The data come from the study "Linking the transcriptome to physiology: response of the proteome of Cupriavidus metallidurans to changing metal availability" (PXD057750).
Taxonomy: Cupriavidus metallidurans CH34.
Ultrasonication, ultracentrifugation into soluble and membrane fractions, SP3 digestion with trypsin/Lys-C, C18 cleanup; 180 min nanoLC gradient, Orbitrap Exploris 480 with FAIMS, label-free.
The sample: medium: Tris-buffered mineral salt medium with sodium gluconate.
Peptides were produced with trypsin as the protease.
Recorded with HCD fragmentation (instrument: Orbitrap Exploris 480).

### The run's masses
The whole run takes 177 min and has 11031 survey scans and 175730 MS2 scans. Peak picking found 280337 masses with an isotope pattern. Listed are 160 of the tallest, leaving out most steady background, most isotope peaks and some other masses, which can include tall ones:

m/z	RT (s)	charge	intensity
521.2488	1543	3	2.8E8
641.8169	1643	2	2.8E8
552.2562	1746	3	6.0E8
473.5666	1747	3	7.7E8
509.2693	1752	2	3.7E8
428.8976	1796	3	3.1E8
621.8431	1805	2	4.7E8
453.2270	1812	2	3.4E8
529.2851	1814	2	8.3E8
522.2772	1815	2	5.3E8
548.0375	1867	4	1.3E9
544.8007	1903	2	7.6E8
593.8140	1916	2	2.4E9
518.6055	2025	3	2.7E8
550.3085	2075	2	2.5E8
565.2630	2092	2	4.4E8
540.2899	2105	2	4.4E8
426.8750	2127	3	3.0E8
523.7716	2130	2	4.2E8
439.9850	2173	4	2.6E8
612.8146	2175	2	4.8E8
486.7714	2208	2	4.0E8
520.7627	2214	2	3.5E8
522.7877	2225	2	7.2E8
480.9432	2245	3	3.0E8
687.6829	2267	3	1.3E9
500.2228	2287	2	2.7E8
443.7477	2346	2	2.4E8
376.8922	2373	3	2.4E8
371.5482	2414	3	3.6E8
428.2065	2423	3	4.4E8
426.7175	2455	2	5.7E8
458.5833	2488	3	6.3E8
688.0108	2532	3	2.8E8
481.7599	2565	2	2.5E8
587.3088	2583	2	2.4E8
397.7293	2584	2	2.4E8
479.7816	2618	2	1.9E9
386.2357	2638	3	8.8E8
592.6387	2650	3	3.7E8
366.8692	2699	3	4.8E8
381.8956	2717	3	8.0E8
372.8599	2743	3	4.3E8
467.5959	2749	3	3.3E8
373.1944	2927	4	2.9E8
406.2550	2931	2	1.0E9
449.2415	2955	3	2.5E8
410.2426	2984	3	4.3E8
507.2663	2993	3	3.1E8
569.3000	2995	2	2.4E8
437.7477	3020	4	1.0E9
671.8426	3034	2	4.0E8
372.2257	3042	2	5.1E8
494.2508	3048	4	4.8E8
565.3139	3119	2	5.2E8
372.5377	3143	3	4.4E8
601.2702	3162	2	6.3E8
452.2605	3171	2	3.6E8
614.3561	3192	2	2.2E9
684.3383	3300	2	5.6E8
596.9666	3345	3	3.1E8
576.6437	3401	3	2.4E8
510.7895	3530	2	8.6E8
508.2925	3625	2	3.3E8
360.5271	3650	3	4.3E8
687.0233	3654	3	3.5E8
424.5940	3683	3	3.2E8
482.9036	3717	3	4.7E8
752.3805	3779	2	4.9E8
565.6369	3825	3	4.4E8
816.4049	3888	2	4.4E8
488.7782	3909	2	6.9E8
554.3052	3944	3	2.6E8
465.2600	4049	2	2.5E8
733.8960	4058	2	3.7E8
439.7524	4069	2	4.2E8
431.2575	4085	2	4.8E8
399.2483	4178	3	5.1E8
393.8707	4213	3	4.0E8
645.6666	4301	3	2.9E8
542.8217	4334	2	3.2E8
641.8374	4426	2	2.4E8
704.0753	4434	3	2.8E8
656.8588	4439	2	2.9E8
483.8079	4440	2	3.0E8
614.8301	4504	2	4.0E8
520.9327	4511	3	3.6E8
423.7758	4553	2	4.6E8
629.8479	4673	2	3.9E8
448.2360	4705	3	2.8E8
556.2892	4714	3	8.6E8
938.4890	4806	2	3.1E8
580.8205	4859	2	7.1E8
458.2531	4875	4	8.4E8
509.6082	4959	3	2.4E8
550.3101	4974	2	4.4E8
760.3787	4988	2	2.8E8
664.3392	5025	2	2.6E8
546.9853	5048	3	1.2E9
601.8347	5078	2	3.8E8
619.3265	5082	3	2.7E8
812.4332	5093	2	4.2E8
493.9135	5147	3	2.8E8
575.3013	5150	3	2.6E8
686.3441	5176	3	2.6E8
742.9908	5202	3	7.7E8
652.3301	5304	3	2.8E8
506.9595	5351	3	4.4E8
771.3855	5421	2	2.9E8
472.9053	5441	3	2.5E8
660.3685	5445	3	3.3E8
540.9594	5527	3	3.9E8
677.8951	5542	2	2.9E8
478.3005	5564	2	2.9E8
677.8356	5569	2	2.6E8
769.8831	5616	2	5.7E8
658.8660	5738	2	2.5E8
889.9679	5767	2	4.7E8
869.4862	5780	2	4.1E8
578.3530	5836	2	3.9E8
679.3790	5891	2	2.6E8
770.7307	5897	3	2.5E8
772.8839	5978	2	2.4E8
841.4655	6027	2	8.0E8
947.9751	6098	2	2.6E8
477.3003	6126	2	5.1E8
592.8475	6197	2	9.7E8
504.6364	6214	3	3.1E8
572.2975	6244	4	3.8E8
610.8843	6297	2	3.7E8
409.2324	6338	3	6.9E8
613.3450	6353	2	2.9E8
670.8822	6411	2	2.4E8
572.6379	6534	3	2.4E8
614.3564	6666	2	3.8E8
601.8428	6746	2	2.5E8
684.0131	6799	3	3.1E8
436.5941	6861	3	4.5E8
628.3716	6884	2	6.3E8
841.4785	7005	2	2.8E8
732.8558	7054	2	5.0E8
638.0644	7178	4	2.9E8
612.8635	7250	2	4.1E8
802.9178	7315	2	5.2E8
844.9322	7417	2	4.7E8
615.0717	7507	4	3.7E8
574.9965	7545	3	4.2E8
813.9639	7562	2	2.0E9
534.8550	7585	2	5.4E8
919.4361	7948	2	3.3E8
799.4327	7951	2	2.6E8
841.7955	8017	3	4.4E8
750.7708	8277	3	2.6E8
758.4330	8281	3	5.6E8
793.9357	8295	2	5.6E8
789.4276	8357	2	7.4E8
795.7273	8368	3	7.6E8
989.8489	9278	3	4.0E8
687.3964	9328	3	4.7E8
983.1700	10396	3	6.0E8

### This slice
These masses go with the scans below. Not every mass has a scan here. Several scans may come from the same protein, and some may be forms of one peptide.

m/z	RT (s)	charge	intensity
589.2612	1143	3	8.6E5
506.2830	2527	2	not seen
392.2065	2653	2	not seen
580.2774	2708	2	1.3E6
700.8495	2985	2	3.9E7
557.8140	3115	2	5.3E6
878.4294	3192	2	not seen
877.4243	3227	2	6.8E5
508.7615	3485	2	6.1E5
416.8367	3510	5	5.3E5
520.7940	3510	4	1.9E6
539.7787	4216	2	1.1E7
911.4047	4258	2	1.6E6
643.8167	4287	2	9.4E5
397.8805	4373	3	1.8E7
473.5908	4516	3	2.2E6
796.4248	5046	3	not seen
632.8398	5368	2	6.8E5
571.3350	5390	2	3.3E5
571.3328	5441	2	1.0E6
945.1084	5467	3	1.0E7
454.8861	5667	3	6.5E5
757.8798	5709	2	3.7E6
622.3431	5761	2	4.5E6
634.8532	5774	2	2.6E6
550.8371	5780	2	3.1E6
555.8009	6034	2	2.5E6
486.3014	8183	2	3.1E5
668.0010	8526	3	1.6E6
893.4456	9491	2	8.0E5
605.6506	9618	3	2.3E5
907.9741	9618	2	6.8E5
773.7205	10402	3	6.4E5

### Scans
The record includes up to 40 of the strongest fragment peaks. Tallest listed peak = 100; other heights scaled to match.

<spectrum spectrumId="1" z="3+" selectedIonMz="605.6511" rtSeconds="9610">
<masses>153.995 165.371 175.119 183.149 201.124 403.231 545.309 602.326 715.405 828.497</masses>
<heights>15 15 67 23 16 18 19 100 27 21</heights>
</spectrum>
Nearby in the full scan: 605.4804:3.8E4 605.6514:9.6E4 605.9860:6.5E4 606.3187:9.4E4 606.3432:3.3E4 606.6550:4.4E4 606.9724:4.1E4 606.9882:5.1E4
Fragment matches: y1 +R (175.12); y3 +LD (403.23); y5 +AA (545.31); y6 +G (602.33); y7 +L (715.41); y8 +L (828.50)
Candidates:
1. AGNSGLNPFELLGAALDR (90%)
Protein: Transcriptional regulator, TetR family (Rmet_4723, Q1LE41)

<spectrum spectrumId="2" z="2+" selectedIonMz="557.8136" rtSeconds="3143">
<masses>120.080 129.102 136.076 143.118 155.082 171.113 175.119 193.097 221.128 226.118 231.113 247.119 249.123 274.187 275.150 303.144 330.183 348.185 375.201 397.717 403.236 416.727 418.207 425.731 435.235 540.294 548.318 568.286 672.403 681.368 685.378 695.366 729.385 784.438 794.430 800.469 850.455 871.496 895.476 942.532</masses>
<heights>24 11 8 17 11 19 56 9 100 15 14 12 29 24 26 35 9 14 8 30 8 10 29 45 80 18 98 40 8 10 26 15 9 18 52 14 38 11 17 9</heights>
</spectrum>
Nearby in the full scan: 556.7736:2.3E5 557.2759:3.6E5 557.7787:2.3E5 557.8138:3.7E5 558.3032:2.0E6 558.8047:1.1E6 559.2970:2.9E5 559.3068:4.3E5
Fragment matches: y1 +R (175.12); y2 +V (274.19); y6 (672.40); y8 +GA (800.47); y9 +A (871.50); y10 +A (942.53); b2-H2O (155.08); b3-H2O (226.12)
Candidates:
1. ATAAGAALVDVR (90%)
Protein: UspA, universal stress protein (Tn6050) (uspA11, Q1LEG3)

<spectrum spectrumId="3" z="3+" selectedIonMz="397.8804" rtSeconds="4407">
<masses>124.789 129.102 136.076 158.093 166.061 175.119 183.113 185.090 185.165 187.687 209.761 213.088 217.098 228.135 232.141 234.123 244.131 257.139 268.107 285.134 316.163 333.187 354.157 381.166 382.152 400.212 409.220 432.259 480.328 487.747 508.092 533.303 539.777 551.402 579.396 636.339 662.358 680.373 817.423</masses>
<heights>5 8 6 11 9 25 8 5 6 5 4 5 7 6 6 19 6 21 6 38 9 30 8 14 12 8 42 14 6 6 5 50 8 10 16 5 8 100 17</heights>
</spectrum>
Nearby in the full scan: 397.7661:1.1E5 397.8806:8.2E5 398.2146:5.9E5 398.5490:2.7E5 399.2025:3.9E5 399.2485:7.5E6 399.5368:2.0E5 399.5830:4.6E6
Fragment matches: y1 +R (175.12); y2 +G (232.14); y3 +T (333.19); y4 +V (432.26); y5 +T (533.30); y6 +F (680.37); y7 +H (817.42); y7^2 (409.22); y9^2 +NF (539.78); b2 +IN (228.14); y1-NH3 (158.09); y3-NH3 (316.16); y6-H2O (662.36); y7-H2O^2 (400.21); internal FH-CO (257.14); internal FH (285.13)
Candidates:
1. INFHFTVTGR (99%)
Protein: OsmC family protein (Rmet_0408, Q1LRD2)

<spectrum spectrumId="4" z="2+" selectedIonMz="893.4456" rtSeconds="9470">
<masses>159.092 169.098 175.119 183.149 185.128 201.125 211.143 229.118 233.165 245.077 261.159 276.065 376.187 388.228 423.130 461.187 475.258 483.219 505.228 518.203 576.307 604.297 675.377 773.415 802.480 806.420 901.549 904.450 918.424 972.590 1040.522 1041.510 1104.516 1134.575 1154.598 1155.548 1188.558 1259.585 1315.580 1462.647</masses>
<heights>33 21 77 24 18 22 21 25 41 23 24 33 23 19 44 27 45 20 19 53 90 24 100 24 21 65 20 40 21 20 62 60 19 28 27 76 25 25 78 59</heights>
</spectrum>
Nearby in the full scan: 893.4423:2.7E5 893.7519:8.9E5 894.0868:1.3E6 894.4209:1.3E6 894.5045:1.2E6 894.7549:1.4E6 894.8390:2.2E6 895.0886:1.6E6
Fragment matches: none
Candidates: no confident match
Several fragments fit a peptide of similar m/z: FLDEVSLGDGAIFC[Carbamidomethyl]DFSMVTSNVR/3 at m/z 893.75, with y1 (175.12); b2 (261.16); b3 (376.19); y3 (388.23); b4 (505.23); y5 (576.31); b5 (604.30); y6 (675.38); y7 (806.42); y9 (1040.52); b11 (1104.52); y10 (1155.55); y11 (1315.58); y12 (1462.65)

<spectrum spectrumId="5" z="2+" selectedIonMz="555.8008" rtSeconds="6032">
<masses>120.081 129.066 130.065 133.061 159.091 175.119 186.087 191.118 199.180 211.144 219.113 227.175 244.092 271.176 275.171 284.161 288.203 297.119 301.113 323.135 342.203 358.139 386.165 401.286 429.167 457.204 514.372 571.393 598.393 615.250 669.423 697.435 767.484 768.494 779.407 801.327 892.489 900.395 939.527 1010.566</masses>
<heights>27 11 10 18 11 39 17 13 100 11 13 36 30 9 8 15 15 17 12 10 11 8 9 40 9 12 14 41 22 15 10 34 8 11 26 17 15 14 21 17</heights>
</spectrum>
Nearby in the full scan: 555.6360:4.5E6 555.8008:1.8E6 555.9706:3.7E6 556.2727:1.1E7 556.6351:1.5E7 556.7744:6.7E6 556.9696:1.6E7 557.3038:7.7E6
Fragment matches: y1 +R (175.12); y7 (779.41); y8 +L (892.49); b2 +FA (219.11); a2 (191.12); imm(F) (120.08)
Candidates:
1. FALGETGLFR (90%)
Protein: Transcriptional regulator, TetR family (Rmet_4723, Q1LE41)

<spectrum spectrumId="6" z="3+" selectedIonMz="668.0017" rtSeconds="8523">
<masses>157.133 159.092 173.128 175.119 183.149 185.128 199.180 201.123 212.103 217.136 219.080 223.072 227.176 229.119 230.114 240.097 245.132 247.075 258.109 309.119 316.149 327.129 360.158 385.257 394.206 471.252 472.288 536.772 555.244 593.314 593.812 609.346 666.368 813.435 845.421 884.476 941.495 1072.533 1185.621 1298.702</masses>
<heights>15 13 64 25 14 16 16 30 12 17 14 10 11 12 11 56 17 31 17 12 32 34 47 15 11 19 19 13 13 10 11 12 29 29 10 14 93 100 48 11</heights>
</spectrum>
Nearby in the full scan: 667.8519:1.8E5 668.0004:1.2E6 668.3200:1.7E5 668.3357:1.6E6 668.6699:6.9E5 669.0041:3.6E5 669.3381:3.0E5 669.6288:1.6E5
Fragment matches: y1 +R (175.12); y3 +PL (385.26); y4 +S (472.29); y5 +H (609.35); y6 +G (666.37); y7 +F (813.44); y8 +A (884.48); y9 +G (941.50); y9^2 (471.25); y10 +M (1072.53); y10^2 (536.77); y11 +I (1185.62); y11^2 (593.31); y12 +L (1298.70); b2 +EQ (258.11); b2-H2O (240.10); b3-H2O (327.13); b5-H2O (555.24); a2 (230.11); internal SI-CO (173.13); internal LI-CO (199.18); internal SI (201.12); internal ML-CO (217.14); internal DM-CO (219.08); internal LI (227.18); internal ID (229.12); internal ML (245.13); internal DM (247.08); internal SID (316.15); internal IDM (360.16); y11^2 isotope (593.81)
Candidates:
1. EQSIDMLIMGAFGHSPLR (99%)
Protein: UspA, universal stress protein (Tn6050) (uspA11, Q1LEG3)

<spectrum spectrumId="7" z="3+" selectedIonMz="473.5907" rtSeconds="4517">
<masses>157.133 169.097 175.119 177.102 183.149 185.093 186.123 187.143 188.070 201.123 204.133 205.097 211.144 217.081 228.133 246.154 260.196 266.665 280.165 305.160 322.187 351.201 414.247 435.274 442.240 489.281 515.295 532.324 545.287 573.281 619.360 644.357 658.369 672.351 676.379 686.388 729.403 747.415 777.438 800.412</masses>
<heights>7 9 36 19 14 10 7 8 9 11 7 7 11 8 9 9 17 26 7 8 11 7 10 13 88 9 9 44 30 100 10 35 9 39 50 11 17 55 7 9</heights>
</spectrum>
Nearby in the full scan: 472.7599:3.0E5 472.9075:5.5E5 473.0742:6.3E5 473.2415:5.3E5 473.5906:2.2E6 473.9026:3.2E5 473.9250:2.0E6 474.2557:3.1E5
Fragment matches: y1 +R (175.12); y2 +F (322.19); y3 +L (435.27); y4 +P (532.32); y4^2 (266.67); y5 +S (619.36); y6 +G (676.38); y7 +A (747.42); b4 (442.24); b5 +M (573.28); b6 +V (672.35); b8 +AG (800.41); y2-NH3 (305.16); y4-NH3 (515.30); y6-H2O (658.37); y7-H2O (729.40); a4 (414.25); a5 (545.29); a6 (644.36); internal PL-CO (183.15); internal SP (185.09); internal PL (211.14); internal VAG (228.13)
Candidates:
1. RGVEMVAGSPLFR (99%)
Protein: UspA, universal stress protein (Tn6050) (uspA11, Q1LEG3)

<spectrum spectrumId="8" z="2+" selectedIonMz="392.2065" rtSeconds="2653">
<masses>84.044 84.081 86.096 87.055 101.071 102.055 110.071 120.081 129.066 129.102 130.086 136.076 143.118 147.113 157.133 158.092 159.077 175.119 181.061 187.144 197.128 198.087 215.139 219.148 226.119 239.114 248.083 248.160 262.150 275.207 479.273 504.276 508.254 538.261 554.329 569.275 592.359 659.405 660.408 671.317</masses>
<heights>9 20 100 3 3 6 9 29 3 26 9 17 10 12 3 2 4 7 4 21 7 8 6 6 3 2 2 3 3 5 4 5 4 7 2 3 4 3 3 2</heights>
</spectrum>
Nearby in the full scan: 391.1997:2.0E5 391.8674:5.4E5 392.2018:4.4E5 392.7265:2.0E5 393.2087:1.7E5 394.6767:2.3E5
Fragment matches: y1 +K (147.11); y5 (569.28); b2 +TL (215.14); y1-H2O (129.10); y1-NH3 (130.09); b2-H2O (197.13); a2 (187.14); imm(K-NH3) (84.08); imm(L/I) (86.10); imm(F) (120.08)
Candidates:
1. TLMFGSK (75%)
Protein: UspA, universal stress protein (Tn6050) (uspA11, Q1LEG3), if the peptide is right

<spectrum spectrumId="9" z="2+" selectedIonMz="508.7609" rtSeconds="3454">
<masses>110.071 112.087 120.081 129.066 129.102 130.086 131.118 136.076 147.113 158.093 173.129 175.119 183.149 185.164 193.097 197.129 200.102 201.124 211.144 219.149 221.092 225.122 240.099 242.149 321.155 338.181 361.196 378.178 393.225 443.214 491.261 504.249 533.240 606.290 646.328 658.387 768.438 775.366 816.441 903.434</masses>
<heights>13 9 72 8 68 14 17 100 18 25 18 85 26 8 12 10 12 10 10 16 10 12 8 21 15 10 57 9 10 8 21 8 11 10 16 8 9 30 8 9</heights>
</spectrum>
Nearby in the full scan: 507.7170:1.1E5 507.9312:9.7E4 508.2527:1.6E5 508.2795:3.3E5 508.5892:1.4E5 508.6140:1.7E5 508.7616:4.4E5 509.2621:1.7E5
Fragment matches: y1 +R (175.12); y2 +W (361.20); y4 +GD (533.24); y5 +L (646.33); y6 +E (775.37); y7 +Q (903.43); b2 +IQ (242.15); y1-NH3 (158.09); y7-H2O^2 (443.21); b2-NH3 (225.12); imm(R-NH3) (112.09)
Candidates:
1. IQELGDWR (95%)
Protein: YdhG-like domain-containing protein (Rmet_1765, Q1LMI2)

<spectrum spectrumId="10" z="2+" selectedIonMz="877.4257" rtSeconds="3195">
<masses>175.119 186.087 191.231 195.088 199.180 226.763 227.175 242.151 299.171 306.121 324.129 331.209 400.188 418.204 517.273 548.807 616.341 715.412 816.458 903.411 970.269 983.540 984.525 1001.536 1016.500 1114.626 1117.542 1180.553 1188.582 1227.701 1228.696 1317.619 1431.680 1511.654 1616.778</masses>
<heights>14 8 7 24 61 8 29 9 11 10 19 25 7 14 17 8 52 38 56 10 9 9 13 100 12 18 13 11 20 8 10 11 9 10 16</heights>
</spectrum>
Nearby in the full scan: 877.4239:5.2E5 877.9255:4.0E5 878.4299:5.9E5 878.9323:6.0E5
Fragment matches: y1 +R (175.12); y3 +GV (331.21); y8 (903.41); y9 +L (1016.50); y10 +T (1117.54); y11 +A (1188.58); y12 +E (1317.62); y15 +GEL (1616.78); b2 +HG (195.09); b3 +E (324.13); b3-H2O (306.12)
Candidates:
1. HGELEATLAEQEDGVR (99%)
Protein: UspA, universal stress protein (Tn6050) (uspA11, Q1LEG3)

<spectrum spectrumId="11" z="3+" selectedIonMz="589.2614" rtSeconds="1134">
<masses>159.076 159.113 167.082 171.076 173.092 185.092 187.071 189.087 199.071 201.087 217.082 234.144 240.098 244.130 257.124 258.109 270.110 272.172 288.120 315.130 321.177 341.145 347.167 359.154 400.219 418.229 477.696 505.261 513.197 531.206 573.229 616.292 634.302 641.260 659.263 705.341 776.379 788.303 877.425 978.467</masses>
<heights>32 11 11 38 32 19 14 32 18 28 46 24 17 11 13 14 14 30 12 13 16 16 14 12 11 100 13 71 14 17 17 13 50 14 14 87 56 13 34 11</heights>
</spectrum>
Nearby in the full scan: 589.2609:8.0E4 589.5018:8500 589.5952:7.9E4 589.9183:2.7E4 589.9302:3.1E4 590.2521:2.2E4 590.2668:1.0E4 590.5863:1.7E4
Fragment matches: none
Candidates: none found

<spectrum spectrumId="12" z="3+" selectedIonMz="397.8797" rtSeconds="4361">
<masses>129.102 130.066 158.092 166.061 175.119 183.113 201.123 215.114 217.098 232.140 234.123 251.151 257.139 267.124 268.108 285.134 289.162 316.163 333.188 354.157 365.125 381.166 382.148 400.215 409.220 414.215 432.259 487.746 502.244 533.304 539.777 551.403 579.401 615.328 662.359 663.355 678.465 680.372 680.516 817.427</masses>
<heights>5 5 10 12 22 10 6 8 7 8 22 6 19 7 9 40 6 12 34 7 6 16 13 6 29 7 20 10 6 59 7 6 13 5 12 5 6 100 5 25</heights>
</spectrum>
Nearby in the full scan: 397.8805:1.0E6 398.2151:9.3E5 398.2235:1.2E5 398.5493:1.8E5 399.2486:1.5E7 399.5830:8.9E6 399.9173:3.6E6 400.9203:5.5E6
Same precursor as scan 3. Shared peaks include scan 3's y2, y3, y4, y5, y6, y7, y7^2 and y9^2.
Fragment matches: y1 +R (175.12); y2 +G (232.14); y3 +T (333.19); y4 +V (432.26); y5 +T (533.30); y6 +F (680.37); y7 +H (817.43); y7^2 (409.22); y9^2 +NF (539.78); y1-NH3 (158.09); y2-NH3 (215.11); y3-NH3 (316.16); y6-H2O (662.36); y7-H2O^2 (400.22); internal TV-H2O (183.11); internal TV (201.12); internal FH-CO (257.14); internal FH (285.13)
Candidates:
1. INFHFTVTGR (99%)
Protein: OsmC family protein (Rmet_0408, Q1LRD2)

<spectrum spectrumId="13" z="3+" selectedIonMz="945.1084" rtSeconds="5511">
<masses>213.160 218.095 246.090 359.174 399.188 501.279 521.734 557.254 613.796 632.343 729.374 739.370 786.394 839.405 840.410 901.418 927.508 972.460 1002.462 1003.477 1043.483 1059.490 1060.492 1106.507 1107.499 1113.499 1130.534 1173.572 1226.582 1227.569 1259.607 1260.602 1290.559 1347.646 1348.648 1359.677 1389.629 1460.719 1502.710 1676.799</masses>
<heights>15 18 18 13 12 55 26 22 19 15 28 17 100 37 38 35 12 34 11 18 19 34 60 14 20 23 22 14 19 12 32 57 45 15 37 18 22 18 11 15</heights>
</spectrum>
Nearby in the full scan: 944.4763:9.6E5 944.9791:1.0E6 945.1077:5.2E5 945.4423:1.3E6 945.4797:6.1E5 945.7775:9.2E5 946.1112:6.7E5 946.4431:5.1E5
Fragment matches: none
Candidates: not identified

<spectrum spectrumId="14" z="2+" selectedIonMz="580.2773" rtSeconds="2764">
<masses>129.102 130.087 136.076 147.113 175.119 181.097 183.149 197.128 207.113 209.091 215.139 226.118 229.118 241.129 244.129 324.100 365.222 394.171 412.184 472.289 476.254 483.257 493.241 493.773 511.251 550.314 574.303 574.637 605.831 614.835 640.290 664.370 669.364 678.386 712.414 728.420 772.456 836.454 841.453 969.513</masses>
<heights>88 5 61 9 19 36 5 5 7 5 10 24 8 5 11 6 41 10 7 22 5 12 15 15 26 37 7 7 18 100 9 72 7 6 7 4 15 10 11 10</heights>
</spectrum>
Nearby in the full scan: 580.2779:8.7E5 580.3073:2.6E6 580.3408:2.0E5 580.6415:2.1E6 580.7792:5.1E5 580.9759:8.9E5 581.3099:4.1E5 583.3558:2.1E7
Fragment matches: y1 +K (147.11); y6 (678.39); y8 +SA (836.45); b2 +YC[Carbamidomethyl] (324.10); y1-H2O (129.10); y1-NH3 (130.09); y8-CH4SO (772.46); imm(Y) (136.08)
Candidates:
1. YC[Carbamidomethyl]SASIM[Oxidation]LAK (90%)
Protein: OsmC family protein (Rmet_0408, Q1LRD2)

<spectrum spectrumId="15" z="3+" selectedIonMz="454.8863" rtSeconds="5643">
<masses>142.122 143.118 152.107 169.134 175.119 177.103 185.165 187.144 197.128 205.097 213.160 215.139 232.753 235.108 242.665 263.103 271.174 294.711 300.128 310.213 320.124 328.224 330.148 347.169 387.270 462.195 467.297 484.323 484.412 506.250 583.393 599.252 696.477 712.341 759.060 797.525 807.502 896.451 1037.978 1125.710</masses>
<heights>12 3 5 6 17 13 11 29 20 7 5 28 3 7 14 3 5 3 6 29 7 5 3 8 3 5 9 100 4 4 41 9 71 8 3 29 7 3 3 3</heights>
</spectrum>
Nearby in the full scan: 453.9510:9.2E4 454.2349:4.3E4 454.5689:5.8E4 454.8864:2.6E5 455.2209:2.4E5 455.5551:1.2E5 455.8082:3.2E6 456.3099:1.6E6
Fragment matches: y1 +R (175.12); y3 +GD (347.17); y4 +D (462.20); y5 +H (599.25); y5^2 (300.13); y6 +L (712.34); y8 +AL (896.45); y9^2 +D (506.25); b2 +FG (205.10); a2 (177.10)
Candidates:
1. FGFDALLHDGDR (90%)
Protein: Beta-lactamase-like protein (Rmet_0121, Q1LS69)
Probably co-isolated: LTIVPVLR/2 at m/z 455.81, with b2 (215.14); b3 (328.22); y3 (387.27); y4 (484.32); y5 (583.39); y6 (696.48); y7 (797.53)

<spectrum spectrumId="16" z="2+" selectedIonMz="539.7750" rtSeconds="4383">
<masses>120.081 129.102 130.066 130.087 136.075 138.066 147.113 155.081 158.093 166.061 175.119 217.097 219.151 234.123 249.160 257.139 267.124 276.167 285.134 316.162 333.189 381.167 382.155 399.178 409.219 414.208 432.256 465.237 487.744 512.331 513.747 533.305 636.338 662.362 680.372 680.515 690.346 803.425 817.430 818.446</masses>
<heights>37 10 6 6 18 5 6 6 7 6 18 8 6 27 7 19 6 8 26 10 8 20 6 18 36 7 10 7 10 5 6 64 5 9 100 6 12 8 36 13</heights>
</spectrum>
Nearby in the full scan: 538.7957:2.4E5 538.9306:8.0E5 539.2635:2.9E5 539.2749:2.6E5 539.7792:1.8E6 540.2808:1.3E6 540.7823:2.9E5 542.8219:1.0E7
Against scan 12, the neutral mass is about 113.08 Da lighter. Shared peaks include that scan's y1, y3, y4, y5, y6, y7 and y7^2.
Fragment matches: y1 +R (175.12); y3 +TG (333.19); y4 +V (432.26); y5 +T (533.31); y6 +F (680.37); y7 +H (817.43); y7^2 (409.22); b3 +NFH (399.18); y1-NH3 (158.09); y3-NH3 (316.16); y6-H2O (662.36); b3-H2O (381.17); b3-NH3 (382.16); a2 (234.12); internal FH-CO (257.14); internal FH (285.13); imm(F) (120.08)
Candidates:
1. NFHFTVTGR (99%)
Protein: OsmC family protein (Rmet_0408, Q1LRD2)

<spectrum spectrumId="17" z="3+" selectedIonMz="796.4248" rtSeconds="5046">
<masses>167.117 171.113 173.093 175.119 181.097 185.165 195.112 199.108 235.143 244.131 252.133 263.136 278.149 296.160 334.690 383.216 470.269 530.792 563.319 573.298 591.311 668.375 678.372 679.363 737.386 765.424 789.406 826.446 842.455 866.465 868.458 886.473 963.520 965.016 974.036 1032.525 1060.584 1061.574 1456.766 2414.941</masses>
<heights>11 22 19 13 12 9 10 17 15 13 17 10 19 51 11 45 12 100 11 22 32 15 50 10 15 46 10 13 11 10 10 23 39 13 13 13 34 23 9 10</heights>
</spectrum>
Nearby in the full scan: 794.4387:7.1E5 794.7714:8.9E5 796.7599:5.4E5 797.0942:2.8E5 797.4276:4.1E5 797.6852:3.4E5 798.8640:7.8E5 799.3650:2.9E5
Fragment matches: y1 +R (175.12); y4 +PPT (470.27); y6 +PT (668.38); y6^2 (334.69); y7 +P (765.42); y7^2 (383.22); y8 +T (866.47); y9 +P (963.52); y10 +P (1060.58); y10^2 (530.79); y13^2 +PPT (678.37); y14 +T (1456.77); b2 +TA (173.09); b3 +A (244.13); b8 (737.39); b11 +PPT (1032.53); y19-NH3^2 (965.02); internal PP-CO (167.12); internal PT-CO (171.11); internal PT-H2O (181.10); internal PP (195.11); internal PT (199.11); internal PTP-H2O (278.15); internal PTP (296.16); internal PTPPTP (591.31)
Candidates:
1. TAAPTPPTPPTPPTPPTPPTPPTR (99%)
Protein: Transcriptional regulator, TetR family (Rmet_4723, Q1LE41)

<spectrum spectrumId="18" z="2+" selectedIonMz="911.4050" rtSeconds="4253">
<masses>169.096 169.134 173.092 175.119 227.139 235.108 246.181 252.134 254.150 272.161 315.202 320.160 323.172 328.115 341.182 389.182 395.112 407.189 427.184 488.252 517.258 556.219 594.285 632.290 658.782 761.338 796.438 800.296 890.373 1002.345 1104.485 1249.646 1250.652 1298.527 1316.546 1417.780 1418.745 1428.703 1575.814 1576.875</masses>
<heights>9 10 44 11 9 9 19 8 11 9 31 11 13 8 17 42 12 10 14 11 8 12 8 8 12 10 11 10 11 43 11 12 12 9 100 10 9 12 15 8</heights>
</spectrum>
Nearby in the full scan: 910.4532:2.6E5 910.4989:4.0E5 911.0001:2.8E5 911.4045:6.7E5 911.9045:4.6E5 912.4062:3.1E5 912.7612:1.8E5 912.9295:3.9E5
Fragment matches: y3 +PAK (315.20); y5 +SD (517.26); y6 +D (632.29); y7 +E (761.34); y8 +E (890.37); y10 +DV (1104.49); y12 +PD (1316.55); y12^2 (658.78); b2 +TA (173.09); b3 +F (320.16); b4 +S (407.19); y12-H2O (1298.53); b4-H2O (389.18); b5-H2O (488.25); internal PA (169.10); internal FS (235.11); internal PDD (328.12); internal VPDD (427.18)
Candidates:
1. TAFSVPDDVEEDSDPAK (99%)
Protein: Transcriptional regulator, TetR family (Rmet_4723, Q1LE41)

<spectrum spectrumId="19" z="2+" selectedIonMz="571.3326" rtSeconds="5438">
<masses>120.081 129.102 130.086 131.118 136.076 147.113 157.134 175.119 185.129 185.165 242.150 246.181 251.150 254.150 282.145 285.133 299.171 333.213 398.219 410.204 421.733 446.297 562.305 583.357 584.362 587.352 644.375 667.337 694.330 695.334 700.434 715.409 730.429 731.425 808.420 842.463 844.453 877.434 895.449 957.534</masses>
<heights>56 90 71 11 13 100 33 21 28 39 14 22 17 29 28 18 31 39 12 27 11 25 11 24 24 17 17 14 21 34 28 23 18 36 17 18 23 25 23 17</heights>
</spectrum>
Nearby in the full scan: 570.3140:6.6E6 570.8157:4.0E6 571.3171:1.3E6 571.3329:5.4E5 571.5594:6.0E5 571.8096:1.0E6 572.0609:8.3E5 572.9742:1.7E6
Fragment matches: y1 +R (175.12); y5 (587.35); y6 +G (644.38); y7 +A (715.41); y8 +E (844.45); y9 +L (957.53); b2 +AL (185.13); a2 (157.13)
Candidates:
1. ALLEAGIDLAR (99%)
Protein: Transcriptional regulator, TetR family (Rmet_4723, Q1LE41)

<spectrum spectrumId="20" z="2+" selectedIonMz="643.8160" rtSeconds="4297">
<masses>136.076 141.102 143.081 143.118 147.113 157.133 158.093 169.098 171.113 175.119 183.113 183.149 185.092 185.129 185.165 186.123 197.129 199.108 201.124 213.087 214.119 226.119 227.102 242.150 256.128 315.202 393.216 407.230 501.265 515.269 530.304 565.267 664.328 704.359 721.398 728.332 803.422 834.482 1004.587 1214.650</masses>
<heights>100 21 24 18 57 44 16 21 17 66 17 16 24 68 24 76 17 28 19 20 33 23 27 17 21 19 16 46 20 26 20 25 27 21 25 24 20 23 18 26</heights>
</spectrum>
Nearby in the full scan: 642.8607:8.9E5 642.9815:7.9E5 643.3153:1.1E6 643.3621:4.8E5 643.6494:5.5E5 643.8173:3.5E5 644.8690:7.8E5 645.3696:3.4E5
Fragment matches: y1 +K (147.11); y5 (704.36); y6 +V (803.42); y8^2 +PE (515.27); b2 +AA (143.08); y6-H2O^2 (393.22); b6-H2O (565.27)
Candidates:
1. AADPEVIEEWK (99%)
Protein: YdhG-like domain-containing protein (Rmet_1765, Q1LMI2)

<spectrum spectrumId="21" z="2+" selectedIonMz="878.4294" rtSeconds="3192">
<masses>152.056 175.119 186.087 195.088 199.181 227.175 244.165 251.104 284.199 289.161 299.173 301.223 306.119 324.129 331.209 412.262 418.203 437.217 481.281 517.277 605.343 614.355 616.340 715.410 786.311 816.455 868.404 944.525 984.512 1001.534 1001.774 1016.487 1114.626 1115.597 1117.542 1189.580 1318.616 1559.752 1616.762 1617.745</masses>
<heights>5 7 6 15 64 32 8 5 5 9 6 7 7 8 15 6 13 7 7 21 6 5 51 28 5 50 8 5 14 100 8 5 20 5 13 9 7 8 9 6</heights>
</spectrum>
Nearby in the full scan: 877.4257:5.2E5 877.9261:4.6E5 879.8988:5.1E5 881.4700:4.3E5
Fragment matches: y1 +R (175.12); y3 +GV (331.21); y9 (1016.49); y10 +T (1117.54); y14 (1559.75); y15 +G (1616.76); b2 +HG (195.09); b3 +E (324.13); b4 +L (437.22); b3-H2O (306.12); precursor-H2O^2 (868.40)
Candidates:
1. HGELEATLAEQEDGVR with an M+2 precursor (90%)
Protein: UspA, universal stress protein (Tn6050) (uspA11, Q1LEG3)

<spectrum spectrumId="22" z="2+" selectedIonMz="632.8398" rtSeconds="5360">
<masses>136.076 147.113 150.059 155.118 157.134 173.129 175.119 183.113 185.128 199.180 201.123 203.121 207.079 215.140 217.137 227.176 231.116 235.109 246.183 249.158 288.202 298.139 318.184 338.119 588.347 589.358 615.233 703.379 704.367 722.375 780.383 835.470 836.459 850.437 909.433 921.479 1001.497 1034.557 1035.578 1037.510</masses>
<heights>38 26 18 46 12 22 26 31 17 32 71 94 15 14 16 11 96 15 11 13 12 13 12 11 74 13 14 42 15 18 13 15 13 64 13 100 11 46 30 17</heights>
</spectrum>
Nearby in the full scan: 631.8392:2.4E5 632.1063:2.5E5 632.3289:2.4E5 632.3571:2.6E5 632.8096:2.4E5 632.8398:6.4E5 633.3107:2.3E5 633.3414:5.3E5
Fragment matches: y1 +R (175.12); y6 (588.35); y7 +D (703.38); y8 +F (850.44); y9 +A (921.48); y10 +I (1034.56); b2 +VM (231.12); a2 (203.12); internal IA-CO (157.13); internal VT-CO (173.13); internal VT-H2O (183.11); internal IA (185.13); internal VT (201.12)
Candidates:
1. VMIAFDGGVVTR (99%)
Protein: UspA, universal stress protein (Tn6050) (uspA11, Q1LEG3)

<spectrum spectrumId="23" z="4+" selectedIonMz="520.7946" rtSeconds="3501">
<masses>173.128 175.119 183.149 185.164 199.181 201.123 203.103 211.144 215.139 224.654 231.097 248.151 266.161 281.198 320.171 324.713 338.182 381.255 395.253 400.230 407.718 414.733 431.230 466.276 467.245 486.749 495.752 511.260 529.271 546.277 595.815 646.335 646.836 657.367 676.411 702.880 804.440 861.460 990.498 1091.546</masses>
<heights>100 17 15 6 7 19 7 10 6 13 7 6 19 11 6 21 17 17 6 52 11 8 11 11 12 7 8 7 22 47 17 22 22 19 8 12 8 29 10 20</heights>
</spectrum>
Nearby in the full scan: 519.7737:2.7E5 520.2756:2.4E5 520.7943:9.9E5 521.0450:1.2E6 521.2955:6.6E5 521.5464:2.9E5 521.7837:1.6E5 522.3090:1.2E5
Fragment matches: y1 +R (175.12); y3 +PQ (400.23); y4 +E (529.27); y5 +K (657.37); y6 +F (804.44); y7 +G (861.46); y7^2 (431.23); y8 +E (990.50); y8^2 (495.75); y9 +T (1091.55); y9^2 (546.28); y10^2 +V (595.82); y11^2 +T (646.34); y12^2 +L (702.88); b2 +SL (201.12); b3 +H (338.18); b4 +K (466.28); b6 +PI (676.41); b7^2 +L (395.25); y4-H2O (511.26); y8-H2O^2 (486.75); b3-H2O (320.17); a2 (173.13); internal PI-CO (183.15); internal TE-CO (203.10); internal PI (211.14); internal LT (215.14); internal TE (231.10); internal HK (266.16); y11^2 isotope (646.84)
Candidates:
1. SLHKPILTVTEGFKEPQR (99%)
Protein: UspA, universal stress protein (Tn6050) (uspA11, Q1LEG3)

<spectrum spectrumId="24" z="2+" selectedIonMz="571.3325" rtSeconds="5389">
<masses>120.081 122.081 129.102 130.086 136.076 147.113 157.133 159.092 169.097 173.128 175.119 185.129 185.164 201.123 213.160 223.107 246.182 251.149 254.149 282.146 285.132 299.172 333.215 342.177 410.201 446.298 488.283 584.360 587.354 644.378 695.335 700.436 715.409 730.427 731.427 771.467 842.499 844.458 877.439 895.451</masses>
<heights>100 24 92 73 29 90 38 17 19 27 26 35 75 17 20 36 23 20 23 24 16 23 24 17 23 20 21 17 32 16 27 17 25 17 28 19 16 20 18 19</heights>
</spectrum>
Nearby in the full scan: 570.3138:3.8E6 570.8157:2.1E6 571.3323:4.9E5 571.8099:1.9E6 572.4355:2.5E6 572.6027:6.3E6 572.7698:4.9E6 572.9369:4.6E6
The same precursor as scan 19. Recurring here: scan 19's b2, y1, y5, y6, y7 and y8.
Fragment matches: y1 +R (175.12); y5 (587.35); y6 +G (644.38); y7 +A (715.41); y8 +E (844.46); b2 +AL (185.13); a2 (157.13)
Candidates:
1. ALLEAGIDLAR (99%)
Protein: Transcriptional regulator, TetR family (Rmet_4723, Q1LE41)

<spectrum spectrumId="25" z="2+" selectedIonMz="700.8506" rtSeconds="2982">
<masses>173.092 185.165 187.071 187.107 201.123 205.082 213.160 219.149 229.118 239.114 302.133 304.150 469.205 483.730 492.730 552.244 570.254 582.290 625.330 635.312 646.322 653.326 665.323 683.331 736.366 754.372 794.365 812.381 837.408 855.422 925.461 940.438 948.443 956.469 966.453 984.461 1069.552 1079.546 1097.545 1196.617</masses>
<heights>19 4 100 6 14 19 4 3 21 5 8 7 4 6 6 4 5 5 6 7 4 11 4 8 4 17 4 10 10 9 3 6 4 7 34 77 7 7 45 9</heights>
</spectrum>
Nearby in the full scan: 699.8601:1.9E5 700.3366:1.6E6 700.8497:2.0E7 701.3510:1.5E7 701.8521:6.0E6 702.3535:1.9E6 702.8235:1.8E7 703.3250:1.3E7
Fragment matches: y2 +EG (205.08); y3 +V (304.15); b2 +TA (173.09); b3 +E (302.13); b6 +ITH (653.33); b7 +T (754.37); b8 +T (855.42); b9 +E (984.46); b9^2 (492.73); b10 +I (1097.55); b11 +V (1196.62); y2-H2O (187.07); b6-H2O (635.31); b7-H2O (736.37); b8-H2O (837.41); b9-H2O (966.45); b9-H2O^2 (483.73); a6 (625.33); a9 (956.47); a10 (1069.55); internal IV-CO (185.17); internal VE-CO (201.12); internal IV (213.16); internal VE (229.12); internal TH (239.11); internal HTTE (469.21)
Candidates:
1. TAEITHTTEIVEG (99%)
Protein: OsmC family protein (Rmet_0408, Q1LRD2)

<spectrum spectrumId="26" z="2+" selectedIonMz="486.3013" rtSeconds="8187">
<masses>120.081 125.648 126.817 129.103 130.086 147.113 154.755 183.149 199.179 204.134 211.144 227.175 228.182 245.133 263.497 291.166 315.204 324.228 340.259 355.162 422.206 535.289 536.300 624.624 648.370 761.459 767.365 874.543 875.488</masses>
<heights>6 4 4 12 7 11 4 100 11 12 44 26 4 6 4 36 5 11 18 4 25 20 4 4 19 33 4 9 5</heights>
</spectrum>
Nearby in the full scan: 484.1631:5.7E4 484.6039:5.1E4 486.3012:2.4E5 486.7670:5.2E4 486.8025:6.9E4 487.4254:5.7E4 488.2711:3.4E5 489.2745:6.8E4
Fragment matches: y1 +K (147.11); y2 +G (204.13); y3 +S (291.17); y4 +M (422.21); y5 +L (535.29); y6 +L (648.37); y7 +I (761.46); y8 +I (874.54); b2 +PI (211.14); b3 +I (324.23); y1-H2O (129.10); y1-NH3 (130.09); a2 (183.15); internal II-CO (199.18); internal II (227.18); internal LM (245.13); internal IIL (340.26)
Candidates:
1. PIILLMSGK (99%)
Protein: UspA, universal stress protein (Tn6050) (uspA11, Q1LEG3)

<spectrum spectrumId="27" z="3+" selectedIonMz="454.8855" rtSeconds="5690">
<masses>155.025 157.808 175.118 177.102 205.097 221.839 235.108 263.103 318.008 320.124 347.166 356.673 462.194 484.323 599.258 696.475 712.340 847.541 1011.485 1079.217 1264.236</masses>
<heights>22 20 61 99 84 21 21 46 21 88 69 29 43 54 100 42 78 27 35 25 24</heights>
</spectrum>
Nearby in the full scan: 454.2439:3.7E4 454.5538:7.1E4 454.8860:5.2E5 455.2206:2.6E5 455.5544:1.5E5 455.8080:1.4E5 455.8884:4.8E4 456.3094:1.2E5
Same precursor as scan 15. Shared peaks include scan 15's b2, y1, y3, y4, y5 and y6.
Fragment matches: y1 +R (175.12); y3 +GD (347.17); y4 +D (462.19); y5 +H (599.26); y6 +L (712.34); y6^2 (356.67); y9 +DAL (1011.49); b2 +FG (205.10); a2 (177.10); internal FD-CO (235.11); internal FD (263.10); internal GFD (320.12)
Candidates:
1. FGFDALLHDGDR (99%)
Protein: Beta-lactamase-like protein (Rmet_0121, Q1LS69)

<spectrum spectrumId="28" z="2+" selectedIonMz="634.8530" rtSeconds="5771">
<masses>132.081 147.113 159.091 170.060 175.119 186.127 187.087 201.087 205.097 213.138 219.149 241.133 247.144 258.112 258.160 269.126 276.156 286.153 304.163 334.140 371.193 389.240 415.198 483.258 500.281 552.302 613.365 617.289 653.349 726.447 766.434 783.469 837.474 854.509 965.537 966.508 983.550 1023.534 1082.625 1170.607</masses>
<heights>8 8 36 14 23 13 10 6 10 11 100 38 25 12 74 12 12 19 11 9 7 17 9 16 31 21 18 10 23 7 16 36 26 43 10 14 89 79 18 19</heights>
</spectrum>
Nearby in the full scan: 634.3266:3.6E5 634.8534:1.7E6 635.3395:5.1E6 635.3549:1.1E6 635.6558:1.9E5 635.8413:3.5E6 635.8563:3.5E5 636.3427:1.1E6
Fragment matches: y1 +R (175.12); y2 +E (304.16); y4 +PV (500.28); y5 +L (613.37); y6 +L (726.45); y7 +G (783.47); y8 +A (854.51); y9 +E (983.55); y10 +V (1082.63); b2 +WV (286.15); b3 +E (415.20); b9 (965.54); y4-NH3 (483.26); y7-NH3 (766.43); y8-NH3 (837.47); y9-NH3 (966.51); a2 (258.16); internal EA (201.09); internal EAGL (371.19); imm(W) (159.09)
Candidates:
1. WVEAGLLPVER (99%)
Protein: Transcriptional regulator, TetR family (Rmet_4723, Q1LE41)
Probably co-isolated: VFGEALTYLEK/2 at m/z 635.34, with y1 (147.11); b2 (247.14); y2 (276.16); y3 (389.24); y4 (552.30); y5 (653.35); y9 (1023.53); y10 (1170.61)

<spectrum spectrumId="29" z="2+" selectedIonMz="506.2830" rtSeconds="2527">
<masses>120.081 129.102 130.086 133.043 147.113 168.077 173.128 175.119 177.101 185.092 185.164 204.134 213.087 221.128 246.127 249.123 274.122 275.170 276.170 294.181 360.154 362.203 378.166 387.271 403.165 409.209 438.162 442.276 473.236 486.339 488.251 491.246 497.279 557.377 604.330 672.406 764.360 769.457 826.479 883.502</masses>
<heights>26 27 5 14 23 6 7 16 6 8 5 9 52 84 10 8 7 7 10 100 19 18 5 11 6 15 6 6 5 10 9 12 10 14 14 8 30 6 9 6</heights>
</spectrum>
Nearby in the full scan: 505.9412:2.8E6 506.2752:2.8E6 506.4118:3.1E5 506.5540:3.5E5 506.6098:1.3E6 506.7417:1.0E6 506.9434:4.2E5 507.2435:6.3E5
Fragment matches: y1 +R (175.12); y3 +VL (387.27); y4 +V (486.34); y5 +A (557.38); y6 +D (672.41); y7 +P (769.46); y8 +G (826.48); y9 +G (883.50); b2-H2O (168.08); b5-NH3 (438.16); precursor-H2O^2 (497.28)
Candidates:
1. QGGPDAVVLR (99%)
Protein: Transcriptional regulator, TetR family (Rmet_4723, Q1LE41)
Probably co-isolated: TFC[Carbamidomethyl]LESAGK/2 at m/z 506.74, with y1 (147.11); y2 (204.13); b2 (249.12); y3 (275.17); y4 (362.20); y5 (491.25); y6 (604.33); y7 (764.36)

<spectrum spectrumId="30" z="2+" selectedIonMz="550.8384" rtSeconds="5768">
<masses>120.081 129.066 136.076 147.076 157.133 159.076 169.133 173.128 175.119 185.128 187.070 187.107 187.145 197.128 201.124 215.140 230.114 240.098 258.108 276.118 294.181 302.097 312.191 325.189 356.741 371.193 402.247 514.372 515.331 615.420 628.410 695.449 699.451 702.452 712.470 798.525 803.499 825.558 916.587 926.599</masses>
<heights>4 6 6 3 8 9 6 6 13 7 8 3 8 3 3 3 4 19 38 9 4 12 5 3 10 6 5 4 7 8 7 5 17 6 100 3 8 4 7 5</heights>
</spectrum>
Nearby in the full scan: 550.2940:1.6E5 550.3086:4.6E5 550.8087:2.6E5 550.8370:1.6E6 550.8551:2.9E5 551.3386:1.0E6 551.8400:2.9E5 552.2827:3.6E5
Fragment matches: y1 +R (175.12); y4 +LLL (514.37); y5 +T (615.42); y6 +P (712.47); y6^2 (356.74); y7 +I (825.56); y8 +T (926.60); b3 +SST (276.12); y6-NH3 (695.45); b3-H2O (258.11); b4-H2O (371.19); a2 (147.08); internal TI-CO (187.15); internal TI-H2O (197.13); internal TI (215.14); internal TIP-H2O (294.18); internal TIP (312.19)
Candidates:
1. SSTIPTLLLR (99%)
Protein: UspA, universal stress protein (Tn6050) (uspA11, Q1LEG3)

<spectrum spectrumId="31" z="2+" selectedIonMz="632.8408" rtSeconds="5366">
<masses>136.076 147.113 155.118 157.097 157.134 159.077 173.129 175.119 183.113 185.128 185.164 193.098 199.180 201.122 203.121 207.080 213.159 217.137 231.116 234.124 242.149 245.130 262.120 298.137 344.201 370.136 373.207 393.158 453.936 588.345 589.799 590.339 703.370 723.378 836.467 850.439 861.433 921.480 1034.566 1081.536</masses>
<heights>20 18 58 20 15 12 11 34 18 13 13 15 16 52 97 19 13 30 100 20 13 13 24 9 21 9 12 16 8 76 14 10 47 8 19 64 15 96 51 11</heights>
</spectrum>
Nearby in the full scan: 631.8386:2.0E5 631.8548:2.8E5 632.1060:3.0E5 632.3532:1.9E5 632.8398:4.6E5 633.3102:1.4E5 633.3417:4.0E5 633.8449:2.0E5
Same precursor as scan 22 and at about the same time. The peaks in common include scan 22's b2, y1, y6, y7, y8, y9 and y10.
Fragment matches: y1 +R (175.12); y6 (588.35); y7 +D (703.37); y8 +F (850.44); y9 +A (921.48); y10 +I (1034.57); b2 +VM (231.12); b3 +I (344.20); a2 (203.12); internal GV (157.10); internal IA-CO (157.13); internal VT-CO (173.13); internal VT-H2O (183.11); internal IA (185.13); internal VT (201.12); internal MI-CO (217.14); internal MI (245.13)
Candidates:
1. VMIAFDGGVVTR (99%)
Protein: UspA, universal stress protein (Tn6050) (uspA11, Q1LEG3)

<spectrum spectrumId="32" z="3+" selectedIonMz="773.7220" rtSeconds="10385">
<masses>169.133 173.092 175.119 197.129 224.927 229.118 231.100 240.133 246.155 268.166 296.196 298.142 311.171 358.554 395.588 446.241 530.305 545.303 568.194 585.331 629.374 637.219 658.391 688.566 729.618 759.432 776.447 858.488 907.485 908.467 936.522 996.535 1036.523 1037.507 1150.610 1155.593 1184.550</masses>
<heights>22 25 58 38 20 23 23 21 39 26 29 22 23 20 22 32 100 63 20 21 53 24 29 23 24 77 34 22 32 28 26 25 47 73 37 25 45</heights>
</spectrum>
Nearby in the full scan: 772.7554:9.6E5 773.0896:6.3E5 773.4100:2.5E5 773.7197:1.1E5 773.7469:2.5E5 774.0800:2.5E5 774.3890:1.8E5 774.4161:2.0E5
Fragment matches: y1 +R (175.12); y2 +A (246.16); y6 (530.31); y7 +V (629.37); y8 +F (776.45); y9 +M (907.49); y10 +E (1036.52); b2 +VP (197.13); b10 (1037.51); b11 +F (1184.55); a2 (169.13); internal VE (229.12)
Candidates:
1. VPFFSISGSDFVEMFVGVGAAR (90%)
Protein: ATP-dependent zinc metalloprotease FtsH (ftsH, Q1LLA9)
Probably co-isolated: TAPVSGVQSLLDYEVTLVAEAR/3 at m/z 773.41, with b2 (173.09); y5 (545.30); y6 (658.39); y7 (759.43); y10 (1150.61)

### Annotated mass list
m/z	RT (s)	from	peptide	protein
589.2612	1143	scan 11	unknown	-
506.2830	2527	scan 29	QGGPDAVVLR	Transcriptional regulator, TetR family (Q1LE41)
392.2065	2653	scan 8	TLMFGSK (uncertain)	uspA11, if the peptide is right
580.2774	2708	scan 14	YC[Carbamidomethyl]SASIM[Oxidation]LAK	OsmC family protein (Q1LRD2)
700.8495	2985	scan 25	TAEITHTTEIVEG	OsmC family protein (Q1LRD2)
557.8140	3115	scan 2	ATAAGAALVDVR	uspA11
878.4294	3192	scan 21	HGELEATLAEQEDGVR with an M+2 precursor	uspA11
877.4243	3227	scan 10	HGELEATLAEQEDGVR	uspA11
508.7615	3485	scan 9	IQELGDWR	YdhG-like domain-containing protein (Q1LMI2)
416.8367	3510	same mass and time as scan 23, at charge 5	SLHKPILTVTEGFKEPQR	uspA11
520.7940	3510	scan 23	SLHKPILTVTEGFKEPQR	uspA11
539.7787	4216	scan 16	NFHFTVTGR	OsmC family protein (Q1LRD2)
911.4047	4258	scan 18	TAFSVPDDVEEDSDPAK	Transcriptional regulator, TetR family (Q1LE41)
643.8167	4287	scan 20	AADPEVIEEWK	YdhG-like domain-containing protein (Q1LMI2)
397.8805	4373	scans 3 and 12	INFHFTVTGR	OsmC family protein (Q1LRD2)
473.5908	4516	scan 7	RGVEMVAGSPLFR	uspA11
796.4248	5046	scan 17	TAAPTPPTPPTPPTPPTPPTPPTR	Transcriptional regulator, TetR family (Q1LE41)
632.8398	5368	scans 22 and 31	VMIAFDGGVVTR	uspA11
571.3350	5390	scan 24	ALLEAGIDLAR	Transcriptional regulator, TetR family (Q1LE41)
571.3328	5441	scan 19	ALLEAGIDLAR	Transcriptional regulator, TetR family (Q1LE41)
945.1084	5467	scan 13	unknown	-
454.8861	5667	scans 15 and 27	FGFDALLHDGDR	Beta-lactamase-like protein (Q1LS69)
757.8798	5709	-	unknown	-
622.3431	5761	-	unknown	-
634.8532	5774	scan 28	WVEAGLLPVER	Transcriptional regulator, TetR family (Q1LE41)
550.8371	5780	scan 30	SSTIPTLLLR	uspA11
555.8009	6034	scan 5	FALGETGLFR	Transcriptional regulator, TetR family (Q1LE41)
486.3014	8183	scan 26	PIILLMSGK	uspA11
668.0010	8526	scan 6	EQSIDMLIMGAFGHSPLR	uspA11
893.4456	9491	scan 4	unknown	-
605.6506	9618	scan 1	AGNSGLNPFELLGAALDR	Transcriptional regulator, TetR family (Q1LE41)
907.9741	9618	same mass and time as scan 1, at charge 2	AGNSGLNPFELLGAALDR	Transcriptional regulator, TetR family (Q1LE41)
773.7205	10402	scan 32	VPFFSISGSDFVEMFVGVGAAR	ftsH

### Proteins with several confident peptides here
- Scans 1, 5, 17, 18, 19, 24, 28 and 29: 7 peptides of Transcriptional regulator, TetR family (Rmet_4723, Q1LE41). These scans cover residues 4-27, 38-58 and 128-183 of its 230 residues.
- Scans 2, 6, 7, 10, 21, 22, 23, 26, 30 and 31: 8 peptides of UspA, universal stress protein (Tn6050) (uspA11, Q1LEG3). These scans cover residues 95-106, 109-124, 152-194, 197-205, 247-264 and 278-287 of its 287 residues. Scan 8 may belong here too.
- Scans 3, 12, 14, 16 and 25: 4 peptides of OsmC family protein (Rmet_0408, Q1LRD2). These scans cover residues 91-100 and 118-140 of its 140 residues.
- Scans 9 and 20: 2 peptides of YdhG-like domain-containing protein (Rmet_1765, Q1LMI2). These scans cover residues 20-27 and 40-50 of its 132 residues.